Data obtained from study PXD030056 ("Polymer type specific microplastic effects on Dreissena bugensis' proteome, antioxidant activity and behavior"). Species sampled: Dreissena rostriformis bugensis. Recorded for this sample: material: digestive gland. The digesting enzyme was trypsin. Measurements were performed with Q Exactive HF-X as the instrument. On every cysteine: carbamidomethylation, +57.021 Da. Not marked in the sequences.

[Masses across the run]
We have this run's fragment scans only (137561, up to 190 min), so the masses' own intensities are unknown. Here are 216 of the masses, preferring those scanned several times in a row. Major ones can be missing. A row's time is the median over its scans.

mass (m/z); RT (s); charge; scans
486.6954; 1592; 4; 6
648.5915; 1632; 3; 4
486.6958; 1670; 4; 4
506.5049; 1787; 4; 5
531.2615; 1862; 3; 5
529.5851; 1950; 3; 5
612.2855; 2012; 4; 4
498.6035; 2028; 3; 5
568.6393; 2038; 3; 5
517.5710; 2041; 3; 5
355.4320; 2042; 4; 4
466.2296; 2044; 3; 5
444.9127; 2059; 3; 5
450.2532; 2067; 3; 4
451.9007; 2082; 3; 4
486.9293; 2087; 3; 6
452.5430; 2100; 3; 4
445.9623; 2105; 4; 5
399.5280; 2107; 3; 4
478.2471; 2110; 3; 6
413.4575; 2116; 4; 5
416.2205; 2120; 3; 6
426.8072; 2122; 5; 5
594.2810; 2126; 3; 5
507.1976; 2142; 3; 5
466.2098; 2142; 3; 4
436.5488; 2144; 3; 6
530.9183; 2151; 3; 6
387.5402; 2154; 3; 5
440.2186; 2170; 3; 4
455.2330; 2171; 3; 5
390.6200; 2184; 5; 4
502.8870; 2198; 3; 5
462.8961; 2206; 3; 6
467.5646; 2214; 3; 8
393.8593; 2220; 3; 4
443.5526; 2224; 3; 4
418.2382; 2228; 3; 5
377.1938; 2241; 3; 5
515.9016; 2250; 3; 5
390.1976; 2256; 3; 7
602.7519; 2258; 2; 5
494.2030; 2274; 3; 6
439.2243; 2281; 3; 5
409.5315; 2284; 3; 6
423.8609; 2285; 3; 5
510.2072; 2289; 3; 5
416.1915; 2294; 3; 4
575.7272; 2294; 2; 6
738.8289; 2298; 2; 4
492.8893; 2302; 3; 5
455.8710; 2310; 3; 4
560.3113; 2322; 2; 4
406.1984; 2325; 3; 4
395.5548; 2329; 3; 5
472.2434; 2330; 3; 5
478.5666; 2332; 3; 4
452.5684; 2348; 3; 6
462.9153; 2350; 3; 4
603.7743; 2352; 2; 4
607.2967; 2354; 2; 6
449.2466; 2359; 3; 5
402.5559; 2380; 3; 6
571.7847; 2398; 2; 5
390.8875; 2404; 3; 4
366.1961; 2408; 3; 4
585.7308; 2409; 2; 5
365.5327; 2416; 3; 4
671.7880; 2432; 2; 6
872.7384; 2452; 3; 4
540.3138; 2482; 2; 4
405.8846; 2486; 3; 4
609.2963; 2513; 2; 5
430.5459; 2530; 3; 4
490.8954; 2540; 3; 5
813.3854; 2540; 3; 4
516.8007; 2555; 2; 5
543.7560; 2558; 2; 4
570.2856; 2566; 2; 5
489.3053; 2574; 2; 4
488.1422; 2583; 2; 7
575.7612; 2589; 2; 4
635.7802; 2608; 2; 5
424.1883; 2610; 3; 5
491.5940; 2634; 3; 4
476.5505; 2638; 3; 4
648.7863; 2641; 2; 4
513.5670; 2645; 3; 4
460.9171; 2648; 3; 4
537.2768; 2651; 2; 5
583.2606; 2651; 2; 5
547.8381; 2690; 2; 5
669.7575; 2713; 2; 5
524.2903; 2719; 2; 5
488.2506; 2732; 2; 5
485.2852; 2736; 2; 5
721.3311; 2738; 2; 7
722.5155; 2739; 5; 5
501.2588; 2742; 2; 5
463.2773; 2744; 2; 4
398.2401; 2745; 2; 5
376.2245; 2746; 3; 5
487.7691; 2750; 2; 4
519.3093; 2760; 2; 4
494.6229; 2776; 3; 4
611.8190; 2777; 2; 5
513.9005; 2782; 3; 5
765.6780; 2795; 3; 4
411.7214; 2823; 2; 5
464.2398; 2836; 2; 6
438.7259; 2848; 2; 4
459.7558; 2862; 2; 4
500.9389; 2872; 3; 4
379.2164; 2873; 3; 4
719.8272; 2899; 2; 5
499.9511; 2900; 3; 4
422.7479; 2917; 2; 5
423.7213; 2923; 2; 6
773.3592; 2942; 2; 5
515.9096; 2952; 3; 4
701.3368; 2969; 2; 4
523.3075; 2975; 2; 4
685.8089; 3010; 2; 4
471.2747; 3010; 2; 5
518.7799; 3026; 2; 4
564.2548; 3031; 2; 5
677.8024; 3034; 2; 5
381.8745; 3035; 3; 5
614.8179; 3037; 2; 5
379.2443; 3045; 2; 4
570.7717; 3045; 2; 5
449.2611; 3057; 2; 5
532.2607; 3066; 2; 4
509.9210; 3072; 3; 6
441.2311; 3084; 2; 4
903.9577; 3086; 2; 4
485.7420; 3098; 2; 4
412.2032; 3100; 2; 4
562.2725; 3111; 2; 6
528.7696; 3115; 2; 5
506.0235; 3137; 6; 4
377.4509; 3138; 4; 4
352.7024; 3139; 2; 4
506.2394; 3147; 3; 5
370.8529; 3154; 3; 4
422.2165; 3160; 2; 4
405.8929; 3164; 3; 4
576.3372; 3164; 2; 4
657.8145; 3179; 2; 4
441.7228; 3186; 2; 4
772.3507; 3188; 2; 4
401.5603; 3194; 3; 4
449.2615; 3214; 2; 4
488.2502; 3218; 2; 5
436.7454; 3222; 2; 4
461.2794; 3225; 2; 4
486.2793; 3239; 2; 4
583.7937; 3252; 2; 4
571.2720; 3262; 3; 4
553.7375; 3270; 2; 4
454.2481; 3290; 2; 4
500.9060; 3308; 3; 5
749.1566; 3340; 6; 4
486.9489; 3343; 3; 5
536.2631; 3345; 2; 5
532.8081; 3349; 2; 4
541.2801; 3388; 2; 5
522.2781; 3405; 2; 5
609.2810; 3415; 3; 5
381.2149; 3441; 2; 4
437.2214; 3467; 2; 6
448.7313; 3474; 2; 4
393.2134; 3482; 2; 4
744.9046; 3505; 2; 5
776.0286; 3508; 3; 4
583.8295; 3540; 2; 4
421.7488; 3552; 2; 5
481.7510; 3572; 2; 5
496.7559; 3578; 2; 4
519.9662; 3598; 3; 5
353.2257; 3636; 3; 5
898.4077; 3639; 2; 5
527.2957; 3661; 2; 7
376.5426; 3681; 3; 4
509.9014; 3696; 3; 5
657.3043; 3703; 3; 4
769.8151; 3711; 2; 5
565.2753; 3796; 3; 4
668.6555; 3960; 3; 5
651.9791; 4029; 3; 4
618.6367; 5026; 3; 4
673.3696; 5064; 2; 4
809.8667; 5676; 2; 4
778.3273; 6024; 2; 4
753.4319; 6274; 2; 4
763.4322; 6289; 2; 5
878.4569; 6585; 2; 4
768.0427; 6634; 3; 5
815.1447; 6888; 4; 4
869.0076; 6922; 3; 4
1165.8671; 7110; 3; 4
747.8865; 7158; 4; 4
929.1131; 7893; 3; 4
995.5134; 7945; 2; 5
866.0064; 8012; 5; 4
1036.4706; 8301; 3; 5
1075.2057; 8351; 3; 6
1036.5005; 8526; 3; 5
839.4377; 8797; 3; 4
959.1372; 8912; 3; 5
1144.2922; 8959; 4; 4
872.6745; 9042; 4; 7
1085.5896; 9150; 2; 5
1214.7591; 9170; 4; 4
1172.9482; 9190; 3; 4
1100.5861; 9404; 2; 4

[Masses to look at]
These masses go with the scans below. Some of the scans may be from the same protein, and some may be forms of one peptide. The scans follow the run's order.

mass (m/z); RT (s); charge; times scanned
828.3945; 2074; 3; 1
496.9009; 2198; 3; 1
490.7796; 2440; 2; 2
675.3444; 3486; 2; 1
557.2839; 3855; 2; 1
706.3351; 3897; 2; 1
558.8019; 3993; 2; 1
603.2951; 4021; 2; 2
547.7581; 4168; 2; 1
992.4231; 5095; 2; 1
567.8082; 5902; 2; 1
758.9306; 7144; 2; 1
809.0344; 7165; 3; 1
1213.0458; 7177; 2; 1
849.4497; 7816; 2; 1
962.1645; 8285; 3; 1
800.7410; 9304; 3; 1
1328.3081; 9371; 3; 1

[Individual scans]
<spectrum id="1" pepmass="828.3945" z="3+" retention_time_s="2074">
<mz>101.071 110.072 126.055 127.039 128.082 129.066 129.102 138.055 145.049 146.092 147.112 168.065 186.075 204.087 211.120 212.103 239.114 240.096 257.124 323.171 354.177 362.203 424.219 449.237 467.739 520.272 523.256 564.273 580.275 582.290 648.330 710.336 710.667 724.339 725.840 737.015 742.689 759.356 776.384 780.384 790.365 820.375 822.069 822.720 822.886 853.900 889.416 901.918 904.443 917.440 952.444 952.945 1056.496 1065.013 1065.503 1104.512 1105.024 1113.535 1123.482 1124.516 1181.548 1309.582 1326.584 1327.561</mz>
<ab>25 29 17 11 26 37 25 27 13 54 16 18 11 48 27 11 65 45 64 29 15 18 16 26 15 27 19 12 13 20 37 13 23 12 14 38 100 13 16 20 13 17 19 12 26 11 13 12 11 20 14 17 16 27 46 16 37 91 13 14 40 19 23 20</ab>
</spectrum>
Marked peaks: -
Match: none found
Part of the spectrum fits: QQPPQTGTPTHQGGYQQGAASSQK (3+), giving 147.112 -> y1 | 257.124 -> b2 | 354.177 -> b3 | 362.203 -> y3 | 449.237 -> y4 | 520.272 -> y5 | 648.330 -> y7 | 776.384 -> y8 | 904.443 -> y9 | 1181.548 -> y12

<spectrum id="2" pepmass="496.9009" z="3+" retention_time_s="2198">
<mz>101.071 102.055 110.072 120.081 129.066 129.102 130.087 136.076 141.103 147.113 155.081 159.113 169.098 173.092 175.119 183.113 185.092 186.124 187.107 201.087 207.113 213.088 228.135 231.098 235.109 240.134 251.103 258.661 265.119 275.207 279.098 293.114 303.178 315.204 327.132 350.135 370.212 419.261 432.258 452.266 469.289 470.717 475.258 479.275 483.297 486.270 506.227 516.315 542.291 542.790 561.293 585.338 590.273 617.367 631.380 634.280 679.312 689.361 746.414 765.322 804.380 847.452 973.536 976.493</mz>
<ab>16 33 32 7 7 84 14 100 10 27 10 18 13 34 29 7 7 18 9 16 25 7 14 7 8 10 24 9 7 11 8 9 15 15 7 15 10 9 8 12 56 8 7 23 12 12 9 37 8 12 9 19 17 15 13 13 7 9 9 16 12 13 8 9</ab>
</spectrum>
Marked peaks: 147.113 -> y1 | 275.207 -> y2 | 419.261 -> y4 | 516.315 -> y5 | 258.661 -> y5(2+) | 617.367 -> y6 | 746.414 -> y7 | 847.452 -> y8 | 976.493 -> y9 | 235.109 -> b2 | 350.135 -> b3 | 129.102 -> y1-18 | 130.087 -> y1-17 | 315.204 -> y3-17 | 207.113 -> a2 | 370.212 -> int(PSGK) | 102.055 -> imm E | 136.076 -> imm Y
Match: YADYETETPSGKK
Est. probability: 0.99
Runners-up: none in contention

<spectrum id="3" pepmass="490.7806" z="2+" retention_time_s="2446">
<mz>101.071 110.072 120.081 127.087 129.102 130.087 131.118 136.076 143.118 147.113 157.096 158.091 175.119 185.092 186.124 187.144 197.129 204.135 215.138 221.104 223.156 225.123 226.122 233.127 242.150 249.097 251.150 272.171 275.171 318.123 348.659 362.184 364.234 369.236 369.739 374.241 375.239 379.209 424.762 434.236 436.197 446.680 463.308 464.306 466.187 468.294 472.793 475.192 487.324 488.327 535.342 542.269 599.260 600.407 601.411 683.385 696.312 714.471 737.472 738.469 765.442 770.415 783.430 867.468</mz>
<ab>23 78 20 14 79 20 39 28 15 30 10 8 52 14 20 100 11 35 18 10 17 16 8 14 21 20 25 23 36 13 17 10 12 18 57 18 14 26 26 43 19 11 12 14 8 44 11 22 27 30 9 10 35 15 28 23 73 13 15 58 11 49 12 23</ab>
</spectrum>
Marked peaks: 175.119 -> y1 | 272.171 -> y2 | 468.294 -> y4 | 683.385 -> y6 | 770.415 -> y7 | 867.468 -> y8 | 434.236 -> y8(2+) | 158.091 -> y1-17 | 101.071 -> imm Q
Match: IPSSQPVPR
Est. probability: 0.99
Runners-up: none in contention
Further peaks fit a co-eluting peptide: LQHIIVAGK (2+), giving 147.113 -> y1 | 204.135 -> y2 | 242.150 -> b2 | 275.171 -> y3 | 374.241 -> y4 | 379.209 -> b3 | 487.324 -> y5 | 600.407 -> y6 | 737.472 -> y7

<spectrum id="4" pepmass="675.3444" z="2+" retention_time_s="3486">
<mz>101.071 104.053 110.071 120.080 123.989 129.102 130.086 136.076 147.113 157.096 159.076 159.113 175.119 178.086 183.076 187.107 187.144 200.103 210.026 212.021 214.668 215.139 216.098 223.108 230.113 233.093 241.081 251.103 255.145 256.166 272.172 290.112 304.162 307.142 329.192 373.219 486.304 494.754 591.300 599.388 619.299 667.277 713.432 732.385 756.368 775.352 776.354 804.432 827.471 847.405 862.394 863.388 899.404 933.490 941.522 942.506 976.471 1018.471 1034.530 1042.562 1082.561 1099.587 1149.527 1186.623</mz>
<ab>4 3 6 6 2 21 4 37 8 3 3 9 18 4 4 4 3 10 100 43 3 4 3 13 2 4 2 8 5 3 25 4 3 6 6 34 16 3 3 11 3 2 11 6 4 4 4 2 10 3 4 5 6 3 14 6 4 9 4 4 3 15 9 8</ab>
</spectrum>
Marked peaks: 175.119 -> y1 | 272.172 -> y2 | 373.219 -> y3 | 486.304 -> y4 | 599.388 -> y5 | 713.432 -> y6 | 827.471 -> y7 | 941.522 -> y8 | 1042.562 -> y9 | 1099.587 -> y10 | 1186.623 -> y11 | 251.103 -> b2 | 255.145 -> y2-17 | 1082.561 -> y10-17 | 233.093 -> b2-18 | 290.112 -> b3-18 | 223.108 -> a2 | 159.076 -> int(GT) | 187.144 -> int(IT-28) | 215.139 -> int(IT) | 216.098 -> int(TN) | 136.076 -> imm Y
Match: YSGTNNNLITPR
Est. probability: 0.99
Runners-up: none in contention

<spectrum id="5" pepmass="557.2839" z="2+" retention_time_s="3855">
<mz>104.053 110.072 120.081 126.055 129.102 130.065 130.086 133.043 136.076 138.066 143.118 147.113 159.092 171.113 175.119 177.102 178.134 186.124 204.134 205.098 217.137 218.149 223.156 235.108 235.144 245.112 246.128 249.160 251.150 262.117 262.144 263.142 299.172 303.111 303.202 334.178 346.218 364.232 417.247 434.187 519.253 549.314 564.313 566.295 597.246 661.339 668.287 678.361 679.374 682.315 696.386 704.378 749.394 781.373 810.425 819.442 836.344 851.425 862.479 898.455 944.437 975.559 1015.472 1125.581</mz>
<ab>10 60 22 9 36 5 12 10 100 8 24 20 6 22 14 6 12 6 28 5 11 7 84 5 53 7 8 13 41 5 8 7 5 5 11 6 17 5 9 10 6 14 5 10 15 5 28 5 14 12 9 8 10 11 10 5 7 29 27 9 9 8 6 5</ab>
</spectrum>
Marked peaks: 147.113 -> y1 | 218.149 -> y2 | 566.295 -> y6 | 679.374 -> y7 | 851.425 -> y9 | 263.142 -> b2 | 129.102 -> y1-18 | 130.086 -> y1-17 | 235.144 -> a2 | 334.178 -> int(LGY) | 136.076 -> imm Y
Match: YVGDLGYGAAK
Est. probability: 0.75
Runners-up: none in contention

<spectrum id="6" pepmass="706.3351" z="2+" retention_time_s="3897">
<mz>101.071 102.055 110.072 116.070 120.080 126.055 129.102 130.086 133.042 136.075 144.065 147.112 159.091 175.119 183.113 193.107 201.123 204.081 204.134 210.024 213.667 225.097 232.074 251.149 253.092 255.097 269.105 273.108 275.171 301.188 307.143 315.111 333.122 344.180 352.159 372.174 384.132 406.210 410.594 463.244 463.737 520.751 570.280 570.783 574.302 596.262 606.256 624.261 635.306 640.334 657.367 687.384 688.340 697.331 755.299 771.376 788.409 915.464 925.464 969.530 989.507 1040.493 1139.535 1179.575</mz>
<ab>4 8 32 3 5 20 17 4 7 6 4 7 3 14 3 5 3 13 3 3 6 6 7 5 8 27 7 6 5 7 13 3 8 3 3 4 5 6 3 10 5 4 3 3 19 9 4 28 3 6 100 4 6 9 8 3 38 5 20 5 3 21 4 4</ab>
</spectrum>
Marked peaks: 175.119 -> y1 | 657.367 -> y6 | 788.409 -> y7 | 925.464 -> y8 | 463.244 -> y8(2+) | 1040.493 -> y9 | 520.751 -> y9(2+) | 570.280 -> y10(2+) | 144.065 -> b1 | 273.108 -> b2 | 372.174 -> b3 | 624.261 -> b5 | 755.299 -> b6 | 640.334 -> y6-17 | 771.376 -> y7-17 | 255.097 -> b2-18 | 606.256 -> b5-18 | 116.070 -> a1 | 344.180 -> a3 | 697.331 -> prec-18(2+) | 225.097 -> int(DH-28) | 253.092 -> int(DH) | 269.105 -> int(HM) | 352.159 -> int(VDH) | 384.132 -> int(DHM) | 101.071 -> imm Q | 102.055 -> imm E | 110.072 -> imm H | 570.783 -> y10(2+) isotope
Match: (ac)-TEVDHMPQTGVR
Est. probability: 0.99
Runners-up: none in contention

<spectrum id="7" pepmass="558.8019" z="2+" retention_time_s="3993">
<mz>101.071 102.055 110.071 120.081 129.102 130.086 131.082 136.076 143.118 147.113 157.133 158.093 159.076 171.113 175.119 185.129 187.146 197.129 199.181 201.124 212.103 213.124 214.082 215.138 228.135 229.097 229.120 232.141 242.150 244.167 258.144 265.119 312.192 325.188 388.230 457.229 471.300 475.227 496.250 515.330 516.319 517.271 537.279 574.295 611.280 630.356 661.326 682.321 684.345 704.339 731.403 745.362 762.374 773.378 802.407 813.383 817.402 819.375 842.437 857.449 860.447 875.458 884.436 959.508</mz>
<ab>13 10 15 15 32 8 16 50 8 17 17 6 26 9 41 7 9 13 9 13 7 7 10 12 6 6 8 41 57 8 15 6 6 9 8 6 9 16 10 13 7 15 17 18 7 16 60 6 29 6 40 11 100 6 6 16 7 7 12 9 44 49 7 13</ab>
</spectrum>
Marked peaks: 175.119 -> y1 | 232.141 -> y2 | 475.227 -> y4 | 574.295 -> y5 | 661.326 -> y6 | 762.374 -> y7 | 875.458 -> y8 | 242.150 -> b3 | 158.093 -> y1-17 | 857.449 -> y8-18 | 101.071 -> a2
Match: AGILTSVQDGR
Est. probability: 0.99
Runners-up: none in contention

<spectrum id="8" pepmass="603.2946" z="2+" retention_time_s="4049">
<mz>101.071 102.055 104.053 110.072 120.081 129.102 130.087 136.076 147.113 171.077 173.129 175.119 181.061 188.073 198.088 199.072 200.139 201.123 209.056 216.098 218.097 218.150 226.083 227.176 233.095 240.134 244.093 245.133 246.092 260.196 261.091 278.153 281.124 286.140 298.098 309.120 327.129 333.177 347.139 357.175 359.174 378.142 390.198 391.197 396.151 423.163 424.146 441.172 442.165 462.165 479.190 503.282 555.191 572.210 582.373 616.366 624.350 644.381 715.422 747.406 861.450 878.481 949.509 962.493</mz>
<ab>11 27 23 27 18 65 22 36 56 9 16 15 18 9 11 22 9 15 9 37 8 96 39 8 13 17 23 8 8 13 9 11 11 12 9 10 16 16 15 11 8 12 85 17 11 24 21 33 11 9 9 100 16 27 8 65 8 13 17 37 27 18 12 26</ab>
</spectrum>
Marked peaks: 147.113 -> y1 | 218.150 -> y2 | 333.177 -> y3 | 390.198 -> y4 | 503.282 -> y5 | 616.366 -> y6 | 747.406 -> y7 | 861.450 -> y8 | 962.493 -> y9 | 244.093 -> b2 | 129.102 -> y1-18 | 130.087 -> y1-17 | 200.139 -> y2-18 | 201.123 -> y2-17 | 226.083 -> b2-18 | 327.129 -> b3-18 | 441.172 -> b4-18 | 572.210 -> b5-18 | 102.055 -> a1 | 216.098 -> a2 | 218.097 -> int(NM-28) | 227.176 -> int(LL) | 245.133 -> int(ML) | 246.092 -> int(NM) | 286.140 -> int(LGD) | 347.139 -> int(TNM) | 357.175 -> int(LGDA) | 359.174 -> int(NML) | 104.053 -> imm M
Match: ENTNMLLGDAK
Est. probability: 0.99
Runners-up: none in contention

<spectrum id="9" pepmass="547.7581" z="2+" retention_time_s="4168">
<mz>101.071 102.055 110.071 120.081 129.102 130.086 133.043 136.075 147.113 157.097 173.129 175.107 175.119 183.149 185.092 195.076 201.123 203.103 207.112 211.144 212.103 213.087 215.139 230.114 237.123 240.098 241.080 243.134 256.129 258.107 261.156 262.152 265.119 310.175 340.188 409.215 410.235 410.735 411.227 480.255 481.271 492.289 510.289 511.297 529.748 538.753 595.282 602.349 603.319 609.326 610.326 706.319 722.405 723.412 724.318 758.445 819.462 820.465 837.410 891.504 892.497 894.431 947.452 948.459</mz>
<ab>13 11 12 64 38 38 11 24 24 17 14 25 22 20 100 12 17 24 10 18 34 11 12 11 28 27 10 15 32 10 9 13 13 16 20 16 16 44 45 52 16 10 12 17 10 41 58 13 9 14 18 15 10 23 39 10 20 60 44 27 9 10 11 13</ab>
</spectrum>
Marked peaks: 175.119 -> y1 | 262.152 -> y2 | 409.215 -> y3 | 480.255 -> y4 | 595.282 -> y5 | 724.318 -> y6 | 837.410 -> y7 | 258.107 -> b2 | 706.319 -> y6-18 | 948.459 -> y8-18 | 240.098 -> b2-18 | 241.080 -> b2-17 | 101.071 -> a1 | 230.114 -> a2 | 538.753 -> prec-18(2+) | 102.055 -> imm E | 120.081 -> imm F
Match: QELEDAFSR
Est. probability: 0.99
Runners-up: none in contention

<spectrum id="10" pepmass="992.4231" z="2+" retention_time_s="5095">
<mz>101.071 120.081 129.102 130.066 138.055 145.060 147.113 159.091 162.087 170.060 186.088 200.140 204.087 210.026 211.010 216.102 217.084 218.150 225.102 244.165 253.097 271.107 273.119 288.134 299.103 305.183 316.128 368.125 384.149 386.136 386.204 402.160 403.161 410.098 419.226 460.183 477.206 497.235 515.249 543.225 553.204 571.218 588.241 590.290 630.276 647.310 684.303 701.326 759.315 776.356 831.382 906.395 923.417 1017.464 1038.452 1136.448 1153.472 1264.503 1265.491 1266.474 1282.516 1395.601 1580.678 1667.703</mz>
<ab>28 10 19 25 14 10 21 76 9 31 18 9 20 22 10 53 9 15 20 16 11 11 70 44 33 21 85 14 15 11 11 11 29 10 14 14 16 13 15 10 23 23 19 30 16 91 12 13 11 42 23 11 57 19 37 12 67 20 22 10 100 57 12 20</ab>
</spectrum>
Marked peaks: 147.113 -> y1 | 218.150 -> y2 | 305.183 -> y3 | 419.226 -> y4 | 590.290 -> y6 | 647.310 -> y7 | 776.356 -> y8 | 923.417 -> y9 | 1038.452 -> y10 | 1153.472 -> y11 | 1282.516 -> y12 | 1395.601 -> y13 | 1580.678 -> y15 | 1667.703 -> y16 | 316.128 -> b2 | 403.161 -> b3 | 460.183 -> b4 | 588.241 -> b5 | 701.326 -> b6 | 129.102 -> y1-18 | 200.140 -> y2-18 | 906.395 -> y9-17 | 1136.448 -> y11-17 | 1264.503 -> y12-18 | 1265.491 -> y12-17 | 571.218 -> b5-17 | 684.303 -> b6-17 | 288.134 -> a2 | 145.060 -> int(SG) | 186.088 -> int(GQ) | 217.084 -> int(ES) | 273.119 -> int(SGQ) | 386.204 -> int(SGQI) | 402.160 -> int(ESGQ) | 101.071 -> imm Q | 120.081 -> imm F | 159.091 -> imm W
Match: WESGQIEDDFEGGNNSAK as its M+1 isotope
Est. probability: 0.99
Runners-up: none in contention

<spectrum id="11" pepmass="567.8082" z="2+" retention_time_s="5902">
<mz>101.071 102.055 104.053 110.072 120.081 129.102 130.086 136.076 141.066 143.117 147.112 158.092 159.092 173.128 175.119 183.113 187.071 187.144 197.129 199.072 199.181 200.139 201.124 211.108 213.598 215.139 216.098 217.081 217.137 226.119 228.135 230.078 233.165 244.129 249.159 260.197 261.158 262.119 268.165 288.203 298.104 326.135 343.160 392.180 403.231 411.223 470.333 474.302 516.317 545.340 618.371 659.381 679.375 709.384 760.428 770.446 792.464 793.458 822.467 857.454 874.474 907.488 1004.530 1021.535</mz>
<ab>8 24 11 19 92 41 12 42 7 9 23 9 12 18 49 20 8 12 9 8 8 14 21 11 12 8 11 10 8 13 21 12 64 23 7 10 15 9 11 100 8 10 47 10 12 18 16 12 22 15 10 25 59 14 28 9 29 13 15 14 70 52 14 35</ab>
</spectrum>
Marked peaks: 175.119 -> y1 | 288.203 -> y2 | 403.231 -> y3 | 516.317 -> y4 | 679.375 -> y5 | 792.464 -> y6 | 907.488 -> y7 | 1021.535 -> y8 | 228.135 -> b2 | 343.160 -> b3 | 158.092 -> y1-17 | 211.108 -> b2-17 | 326.135 -> b3-17 | 200.139 -> a2 | 392.180 -> int(DLY) | 136.076 -> imm Y
Match: INDLYIDLR
Est. probability: 0.99
Runners-up: none in contention

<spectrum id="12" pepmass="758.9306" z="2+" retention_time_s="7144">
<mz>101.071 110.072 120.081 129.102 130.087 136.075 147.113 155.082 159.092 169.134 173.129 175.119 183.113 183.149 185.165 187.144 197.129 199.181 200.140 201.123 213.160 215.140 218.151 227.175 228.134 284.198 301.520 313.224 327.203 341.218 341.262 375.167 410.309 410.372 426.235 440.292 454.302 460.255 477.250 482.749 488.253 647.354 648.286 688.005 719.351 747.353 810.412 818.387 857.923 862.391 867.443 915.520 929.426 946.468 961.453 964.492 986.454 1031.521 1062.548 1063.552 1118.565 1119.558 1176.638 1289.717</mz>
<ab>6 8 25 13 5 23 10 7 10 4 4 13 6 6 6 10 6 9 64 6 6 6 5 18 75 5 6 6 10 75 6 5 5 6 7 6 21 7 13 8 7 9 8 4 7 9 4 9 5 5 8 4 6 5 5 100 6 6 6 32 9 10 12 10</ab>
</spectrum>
Marked peaks: 147.113 -> y1 | 218.151 -> y2 | 477.250 -> y4 | 647.354 -> y6 | 810.412 -> y7 | 867.443 -> y8 | 964.492 -> y9 | 482.749 -> y9(2+) | 1063.552 -> y10 | 1176.638 -> y11 | 1289.717 -> y12 | 228.134 -> b2 | 341.218 -> b3 | 454.302 -> b4 | 129.102 -> y1-18 | 130.087 -> y1-17 | 201.123 -> y2-17 | 200.140 -> a2 | 313.224 -> a3 | 155.082 -> int(PG) | 169.134 -> int(VP-28) | 185.165 -> int(IV-28) | 197.129 -> int(VP) | 199.181 -> int(II-28) | 213.160 -> int(IV) | 227.175 -> int(II) | 375.167 -> int(PGYG) | 488.253 -> int(PGYGL) | 136.075 -> imm Y
Match: NIIIVPGYGLCVAK
Est. probability: 0.99
Runners-up: none in contention

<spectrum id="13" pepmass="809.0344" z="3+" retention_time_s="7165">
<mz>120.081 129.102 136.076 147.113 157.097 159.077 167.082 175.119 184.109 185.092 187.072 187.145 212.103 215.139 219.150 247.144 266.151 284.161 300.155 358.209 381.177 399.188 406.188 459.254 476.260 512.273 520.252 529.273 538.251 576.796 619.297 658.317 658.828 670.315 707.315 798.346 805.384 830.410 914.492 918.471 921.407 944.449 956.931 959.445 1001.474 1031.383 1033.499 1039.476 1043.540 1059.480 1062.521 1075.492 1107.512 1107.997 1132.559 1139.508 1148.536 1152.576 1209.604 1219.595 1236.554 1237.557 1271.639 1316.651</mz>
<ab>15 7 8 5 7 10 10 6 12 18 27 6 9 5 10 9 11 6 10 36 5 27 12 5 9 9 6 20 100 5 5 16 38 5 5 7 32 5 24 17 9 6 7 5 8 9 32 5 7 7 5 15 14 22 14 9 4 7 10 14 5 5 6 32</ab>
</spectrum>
Marked peaks: 175.119 -> y1 | 406.188 -> y3 | 707.315 -> y6 | 1075.492 -> y9 | 538.251 -> y9(2+) | 798.346 -> y13(2+) | 921.407 -> y15(2+) | 956.931 -> y16(2+) | 1107.512 -> y19(2+) | 212.103 -> b2 | 830.410 -> b8 | 959.445 -> b9 | 944.449 -> b17-17(2+) | 184.109 -> a2 | 520.252 -> int(PGFAF) | 670.315 -> int(PRDVSD) | 120.081 -> imm F
Match: NPPGFAFVEFEDPRDVSDACR
Est. probability: 0.90
Runners-up: none in contention

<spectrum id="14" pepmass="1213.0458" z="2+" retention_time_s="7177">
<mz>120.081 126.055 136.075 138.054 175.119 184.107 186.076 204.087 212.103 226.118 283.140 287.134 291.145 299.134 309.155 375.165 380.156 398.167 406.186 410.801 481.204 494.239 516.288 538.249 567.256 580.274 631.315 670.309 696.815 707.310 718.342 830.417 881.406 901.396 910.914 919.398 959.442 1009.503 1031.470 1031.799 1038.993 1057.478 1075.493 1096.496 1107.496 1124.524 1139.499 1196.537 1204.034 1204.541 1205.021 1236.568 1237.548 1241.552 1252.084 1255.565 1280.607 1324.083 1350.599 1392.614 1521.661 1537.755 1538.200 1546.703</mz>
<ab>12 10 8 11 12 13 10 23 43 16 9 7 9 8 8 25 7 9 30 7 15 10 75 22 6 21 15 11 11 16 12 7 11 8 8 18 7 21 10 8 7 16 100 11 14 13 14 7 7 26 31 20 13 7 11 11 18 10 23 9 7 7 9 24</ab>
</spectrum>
Same neutral mass as scan 13, at another charge and at about the same time. Recurring here: that scan's b2, b8, y1, y3, y6, y9 and y19(2+).
Marked peaks: 175.119 -> y1 | 406.186 -> y3 | 707.310 -> y6 | 1075.493 -> y9 | 1107.496 -> y19(2+) | 212.103 -> b2 | 309.155 -> b3 | 830.417 -> b8 | 1350.599 -> b12 | 1057.478 -> y9-18 | 291.145 -> b3-18 | 567.256 -> b6-17 | 184.107 -> a2 | 1204.034 -> prec-18(2+) | 1204.541 -> prec-17(2+) | 670.309 -> int(PRDVSD) | 120.081 -> imm F
Match: NPPGFAFVEFEDPRDVSDACR
Est. probability: 0.90
Runners-up: none in contention

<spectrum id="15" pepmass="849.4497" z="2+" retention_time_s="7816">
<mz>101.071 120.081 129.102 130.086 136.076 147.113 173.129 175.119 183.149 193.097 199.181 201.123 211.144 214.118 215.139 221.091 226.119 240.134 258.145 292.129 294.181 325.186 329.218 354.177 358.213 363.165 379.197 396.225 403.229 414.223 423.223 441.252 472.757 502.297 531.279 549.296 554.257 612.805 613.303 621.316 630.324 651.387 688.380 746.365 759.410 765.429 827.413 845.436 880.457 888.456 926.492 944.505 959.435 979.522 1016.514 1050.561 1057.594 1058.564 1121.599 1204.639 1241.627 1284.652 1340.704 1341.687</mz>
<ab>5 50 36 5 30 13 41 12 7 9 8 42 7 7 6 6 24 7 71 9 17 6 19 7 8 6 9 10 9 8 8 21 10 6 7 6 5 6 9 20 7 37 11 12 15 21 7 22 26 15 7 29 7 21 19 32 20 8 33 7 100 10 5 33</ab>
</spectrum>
Marked peaks: 147.113 -> y1 | 294.181 -> y2 | 441.252 -> y3 | 651.387 -> y5 | 765.429 -> y6 | 880.457 -> y7 | 979.522 -> y8 | 1050.561 -> y9 | 1121.599 -> y10 | 1284.652 -> y11 | 1341.687 -> y12 | 201.123 -> b2 | 258.145 -> b3 | 129.102 -> y1-18 | 130.086 -> y1-17 | 240.134 -> b3-18 | 396.225 -> b5-18 | 630.324 -> b7-18 | 173.129 -> a2 | 183.149 -> int(PI-28) | 193.097 -> int(GY-28) | 211.144 -> int(PI) | 214.118 -> int(GVG) | 221.091 -> int(GY) | 292.129 -> int(GYA) | 325.186 -> int(NPI) | 358.213 -> int(PIF) | 363.165 -> int(GYAA) | 120.081 -> imm F | 136.076 -> imm Y
Match: SLGVGYAAVDNPIFFK
Est. probability: 0.99
Runners-up: none in contention

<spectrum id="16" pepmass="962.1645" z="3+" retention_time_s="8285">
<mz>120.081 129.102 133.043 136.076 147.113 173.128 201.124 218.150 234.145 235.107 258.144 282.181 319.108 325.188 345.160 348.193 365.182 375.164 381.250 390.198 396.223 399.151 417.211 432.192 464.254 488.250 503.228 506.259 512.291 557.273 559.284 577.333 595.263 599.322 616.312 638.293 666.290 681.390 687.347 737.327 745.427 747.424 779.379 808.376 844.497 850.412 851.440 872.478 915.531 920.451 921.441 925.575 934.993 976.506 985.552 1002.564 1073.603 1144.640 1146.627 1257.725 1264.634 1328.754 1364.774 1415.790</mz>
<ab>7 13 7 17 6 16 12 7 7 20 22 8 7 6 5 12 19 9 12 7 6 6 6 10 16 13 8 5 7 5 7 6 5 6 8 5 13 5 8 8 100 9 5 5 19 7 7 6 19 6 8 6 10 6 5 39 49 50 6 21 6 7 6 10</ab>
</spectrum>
Compared with scan 15, the neutral mass is about 1186.59 Da heavier. Recurring here: that scan's b2, b3 and y1.
Marked peaks: 147.113 -> y1 | 218.150 -> y2 | 390.198 -> y4 | 976.506 -> y17(2+) | 1264.634 -> y23(2+) | 201.124 -> b2 | 258.144 -> b3 | 129.102 -> y1-18 | 396.223 -> b5-18 | 559.284 -> b6-18 | 173.128 -> a2 | 120.081 -> imm F | 136.076 -> imm Y
Match: SLGVGYAAVDNPIFFKENTNMLLGDAK
Est. probability: 0.90
Runners-up: none in contention
Further peaks fit a co-eluting peptide: YALCSALAASAVPALVMSK (2+), giving 234.145 -> y2 | 235.107 -> b2 | 348.193 -> b3 | 464.254 -> y4 | 666.290 -> b6 | 745.427 -> y7 | 779.379 -> b7 | 844.497 -> y8 | 850.412 -> b8 | 915.531 -> y9 | 1002.564 -> y10 | 1073.603 -> y11 | 1144.640 -> y12 | 1257.725 -> y13 | 1328.754 -> y14 | 1415.790 -> y15

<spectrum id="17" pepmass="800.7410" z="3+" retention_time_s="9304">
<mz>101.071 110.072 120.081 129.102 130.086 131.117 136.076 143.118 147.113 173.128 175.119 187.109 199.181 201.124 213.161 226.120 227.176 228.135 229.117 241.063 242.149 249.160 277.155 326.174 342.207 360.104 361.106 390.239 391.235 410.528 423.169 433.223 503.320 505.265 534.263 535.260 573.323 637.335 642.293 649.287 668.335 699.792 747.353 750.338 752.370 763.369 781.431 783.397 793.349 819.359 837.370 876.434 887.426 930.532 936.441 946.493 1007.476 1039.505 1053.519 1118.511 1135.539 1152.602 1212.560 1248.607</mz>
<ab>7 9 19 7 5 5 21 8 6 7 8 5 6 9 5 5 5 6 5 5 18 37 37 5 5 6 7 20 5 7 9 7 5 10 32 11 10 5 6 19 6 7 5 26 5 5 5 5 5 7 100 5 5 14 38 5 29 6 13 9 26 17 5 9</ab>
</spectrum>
Marked peaks: 175.119 -> y1 | 433.223 -> y4 | 534.263 -> y5 | 649.287 -> y6 | 750.338 -> y7 | 837.370 -> y8 | 936.441 -> y9 | 1007.476 -> y10 | 1135.539 -> y11 | 1248.607 -> y12 | 277.155 -> b2 | 390.239 -> b3 | 503.320 -> b4 | 1053.519 -> b9 | 1152.602 -> b10 | 819.359 -> y8-18 | 1118.511 -> y11-17 | 249.160 -> a2 | 187.109 -> int(VS) | 199.181 -> int(LL-28) | 201.124 -> int(LD-28) | 213.161 -> int(VL) | 227.176 -> int(LL) | 229.117 -> int(LD) | 242.149 -> int(LQ) | 505.265 -> int(YLLD) | 101.071 -> imm Q | 136.076 -> imm Y
Match: IYLLDYTGNVLQAVSTDTNGSR
Est. probability: 0.99
Runners-up: none in contention

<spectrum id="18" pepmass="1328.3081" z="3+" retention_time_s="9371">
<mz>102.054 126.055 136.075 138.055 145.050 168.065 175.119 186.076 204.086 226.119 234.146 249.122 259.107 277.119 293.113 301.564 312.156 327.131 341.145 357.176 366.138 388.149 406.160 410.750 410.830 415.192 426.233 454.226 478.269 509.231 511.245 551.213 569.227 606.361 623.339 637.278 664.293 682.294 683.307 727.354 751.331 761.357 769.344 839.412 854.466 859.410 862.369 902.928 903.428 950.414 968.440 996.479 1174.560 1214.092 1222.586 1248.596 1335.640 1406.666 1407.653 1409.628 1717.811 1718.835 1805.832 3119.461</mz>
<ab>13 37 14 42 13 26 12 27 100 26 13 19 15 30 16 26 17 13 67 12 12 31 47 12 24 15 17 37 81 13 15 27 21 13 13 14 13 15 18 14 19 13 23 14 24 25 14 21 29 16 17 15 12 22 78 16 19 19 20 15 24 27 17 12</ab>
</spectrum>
Marked peaks: 234.146 -> y2 | 478.269 -> y4 | 606.361 -> y5 | 854.466 -> y7 | 1248.596 -> y10 | 1335.640 -> y11 | 1406.666 -> y12 | 761.357 -> y13(2+) | 1717.811 -> y15 | 859.410 -> y15(2+) | 902.928 -> y16(2+) | 1222.586 -> y22(2+) | 277.119 -> b2 | 406.160 -> b3 | 569.227 -> b4 | 769.344 -> b6 | 968.440 -> b8 | 1214.092 -> y22-17(2+) | 259.107 -> b2-18 | 388.149 -> b3-18 | 551.213 -> b4-18 | 664.293 -> b5-18 | 751.331 -> b6-18 | 950.414 -> b8-18 | 1407.653 -> b12-18 | 102.054 -> a1 | 249.122 -> a2 | 226.119 -> int(PQ) | 293.113 -> int(EY) | 312.156 -> int(PVD) | 341.145 -> int(PQD) | 357.176 -> int(QLD) | 415.192 -> int(SQAQ) | 454.226 -> int(IPQD) | 136.075 -> imm Y | 903.428 -> y16(2+) isotope
Match: EFEYLSQAQLDTIPQDISVSPVDASCAYFTKPFSK as its M+1 isotope
Est. probability: 0.90
Runners-up: none in contention

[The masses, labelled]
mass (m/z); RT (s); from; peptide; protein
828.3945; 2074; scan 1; unknown; -
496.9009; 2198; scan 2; YADYETETPSGKK; Uncharacterized protein (A0A9D4GY80)
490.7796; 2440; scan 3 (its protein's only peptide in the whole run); IPSSQPVPR; HMG box domain-containing protein (A0A9D4JNE9) (rests on one peptide)
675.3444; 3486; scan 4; YSGTNNNLITPR; Uncharacterized protein (A0A9D4GY80)
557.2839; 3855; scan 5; YVGDLGYGAAK (uncertain); RRM domain-containing protein (A0A9D4NC80), if the peptide is right
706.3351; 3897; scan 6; (ac)-TEVDHMPQTGVR; Calponin-homology (CH) domain-containing protein (A0A9D4LE94)
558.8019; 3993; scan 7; AGILTSVQDGR; Uncharacterized protein (A0A9D4GY80)
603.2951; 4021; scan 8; ENTNMLLGDAK; proton-translocating NAD(P)(+) transhydrogenase (A0A9D4SBT4)
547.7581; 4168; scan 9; QELEDAFSR; RRM domain-containing protein (A0A9D4NC80)
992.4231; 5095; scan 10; WESGQIEDDFEGGNNSAK as its M+1 isotope; Calponin-homology (CH) domain-containing protein (A0A9D4LE94)
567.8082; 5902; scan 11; INDLYIDLR; Calponin-homology (CH) domain-containing protein (A0A9D4LE94)
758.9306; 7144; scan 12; NIIIVPGYGLCVAK; proton-translocating NAD(P)(+) transhydrogenase (A0A9D4SBT4)
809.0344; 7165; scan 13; NPPGFAFVEFEDPRDVSDACR; RRM domain-containing protein (A0A9D4NC80)
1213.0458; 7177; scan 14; NPPGFAFVEFEDPRDVSDACR; RRM domain-containing protein (A0A9D4NC80)
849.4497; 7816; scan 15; SLGVGYAAVDNPIFFK; proton-translocating NAD(P)(+) transhydrogenase (A0A9D4SBT4)
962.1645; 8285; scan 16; SLGVGYAAVDNPIFFKENTNMLLGDAK; proton-translocating NAD(P)(+) transhydrogenase (A0A9D4SBT4)
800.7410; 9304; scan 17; IYLLDYTGNVLQAVSTDTNGSR; Uncharacterized protein (A0A9D4GY80)
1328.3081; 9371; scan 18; EFEYLSQAQLDTIPQDISVSPVDASCAYFTKPFSK as its M+1 isotope; Uncharacterized protein (A0A9D4GY80)

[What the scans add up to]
- Scans 2, 4, 7, 17 and 18: 5 peptides of Uncharacterized protein (DPMN_125413, A0A9D4GY80, Dreissena polymorpha). These scans cover residues 263-275, 506-540, 573-583, 594-615 and 657-668 of its 1196 residues.
- Scans 6, 10 and 11: 3 peptides of Calponin-homology (CH) domain-containing protein (DPMN_099629, A0A9D4LE94, Dreissena polymorpha). These scans cover residues 2-31 and 68-76 of its 93 residues.
- Scans 8, 12, 15 and 16: 4 peptides of proton-translocating NAD(P)(+) transhydrogenase (DPMN_022561, A0A9D4SBT4, Dreissena polymorpha). These scans cover residues 21-34 and 139-165 of its 181 residues.
- Scans 9, 13 and 14: 2 peptides of RRM domain-containing protein (DPMN_015125, A0A9D4NC80, Dreissena polymorpha). These scans cover residues 22-30 and 42-62 of its 158 residues. Scan 5 may belong here too.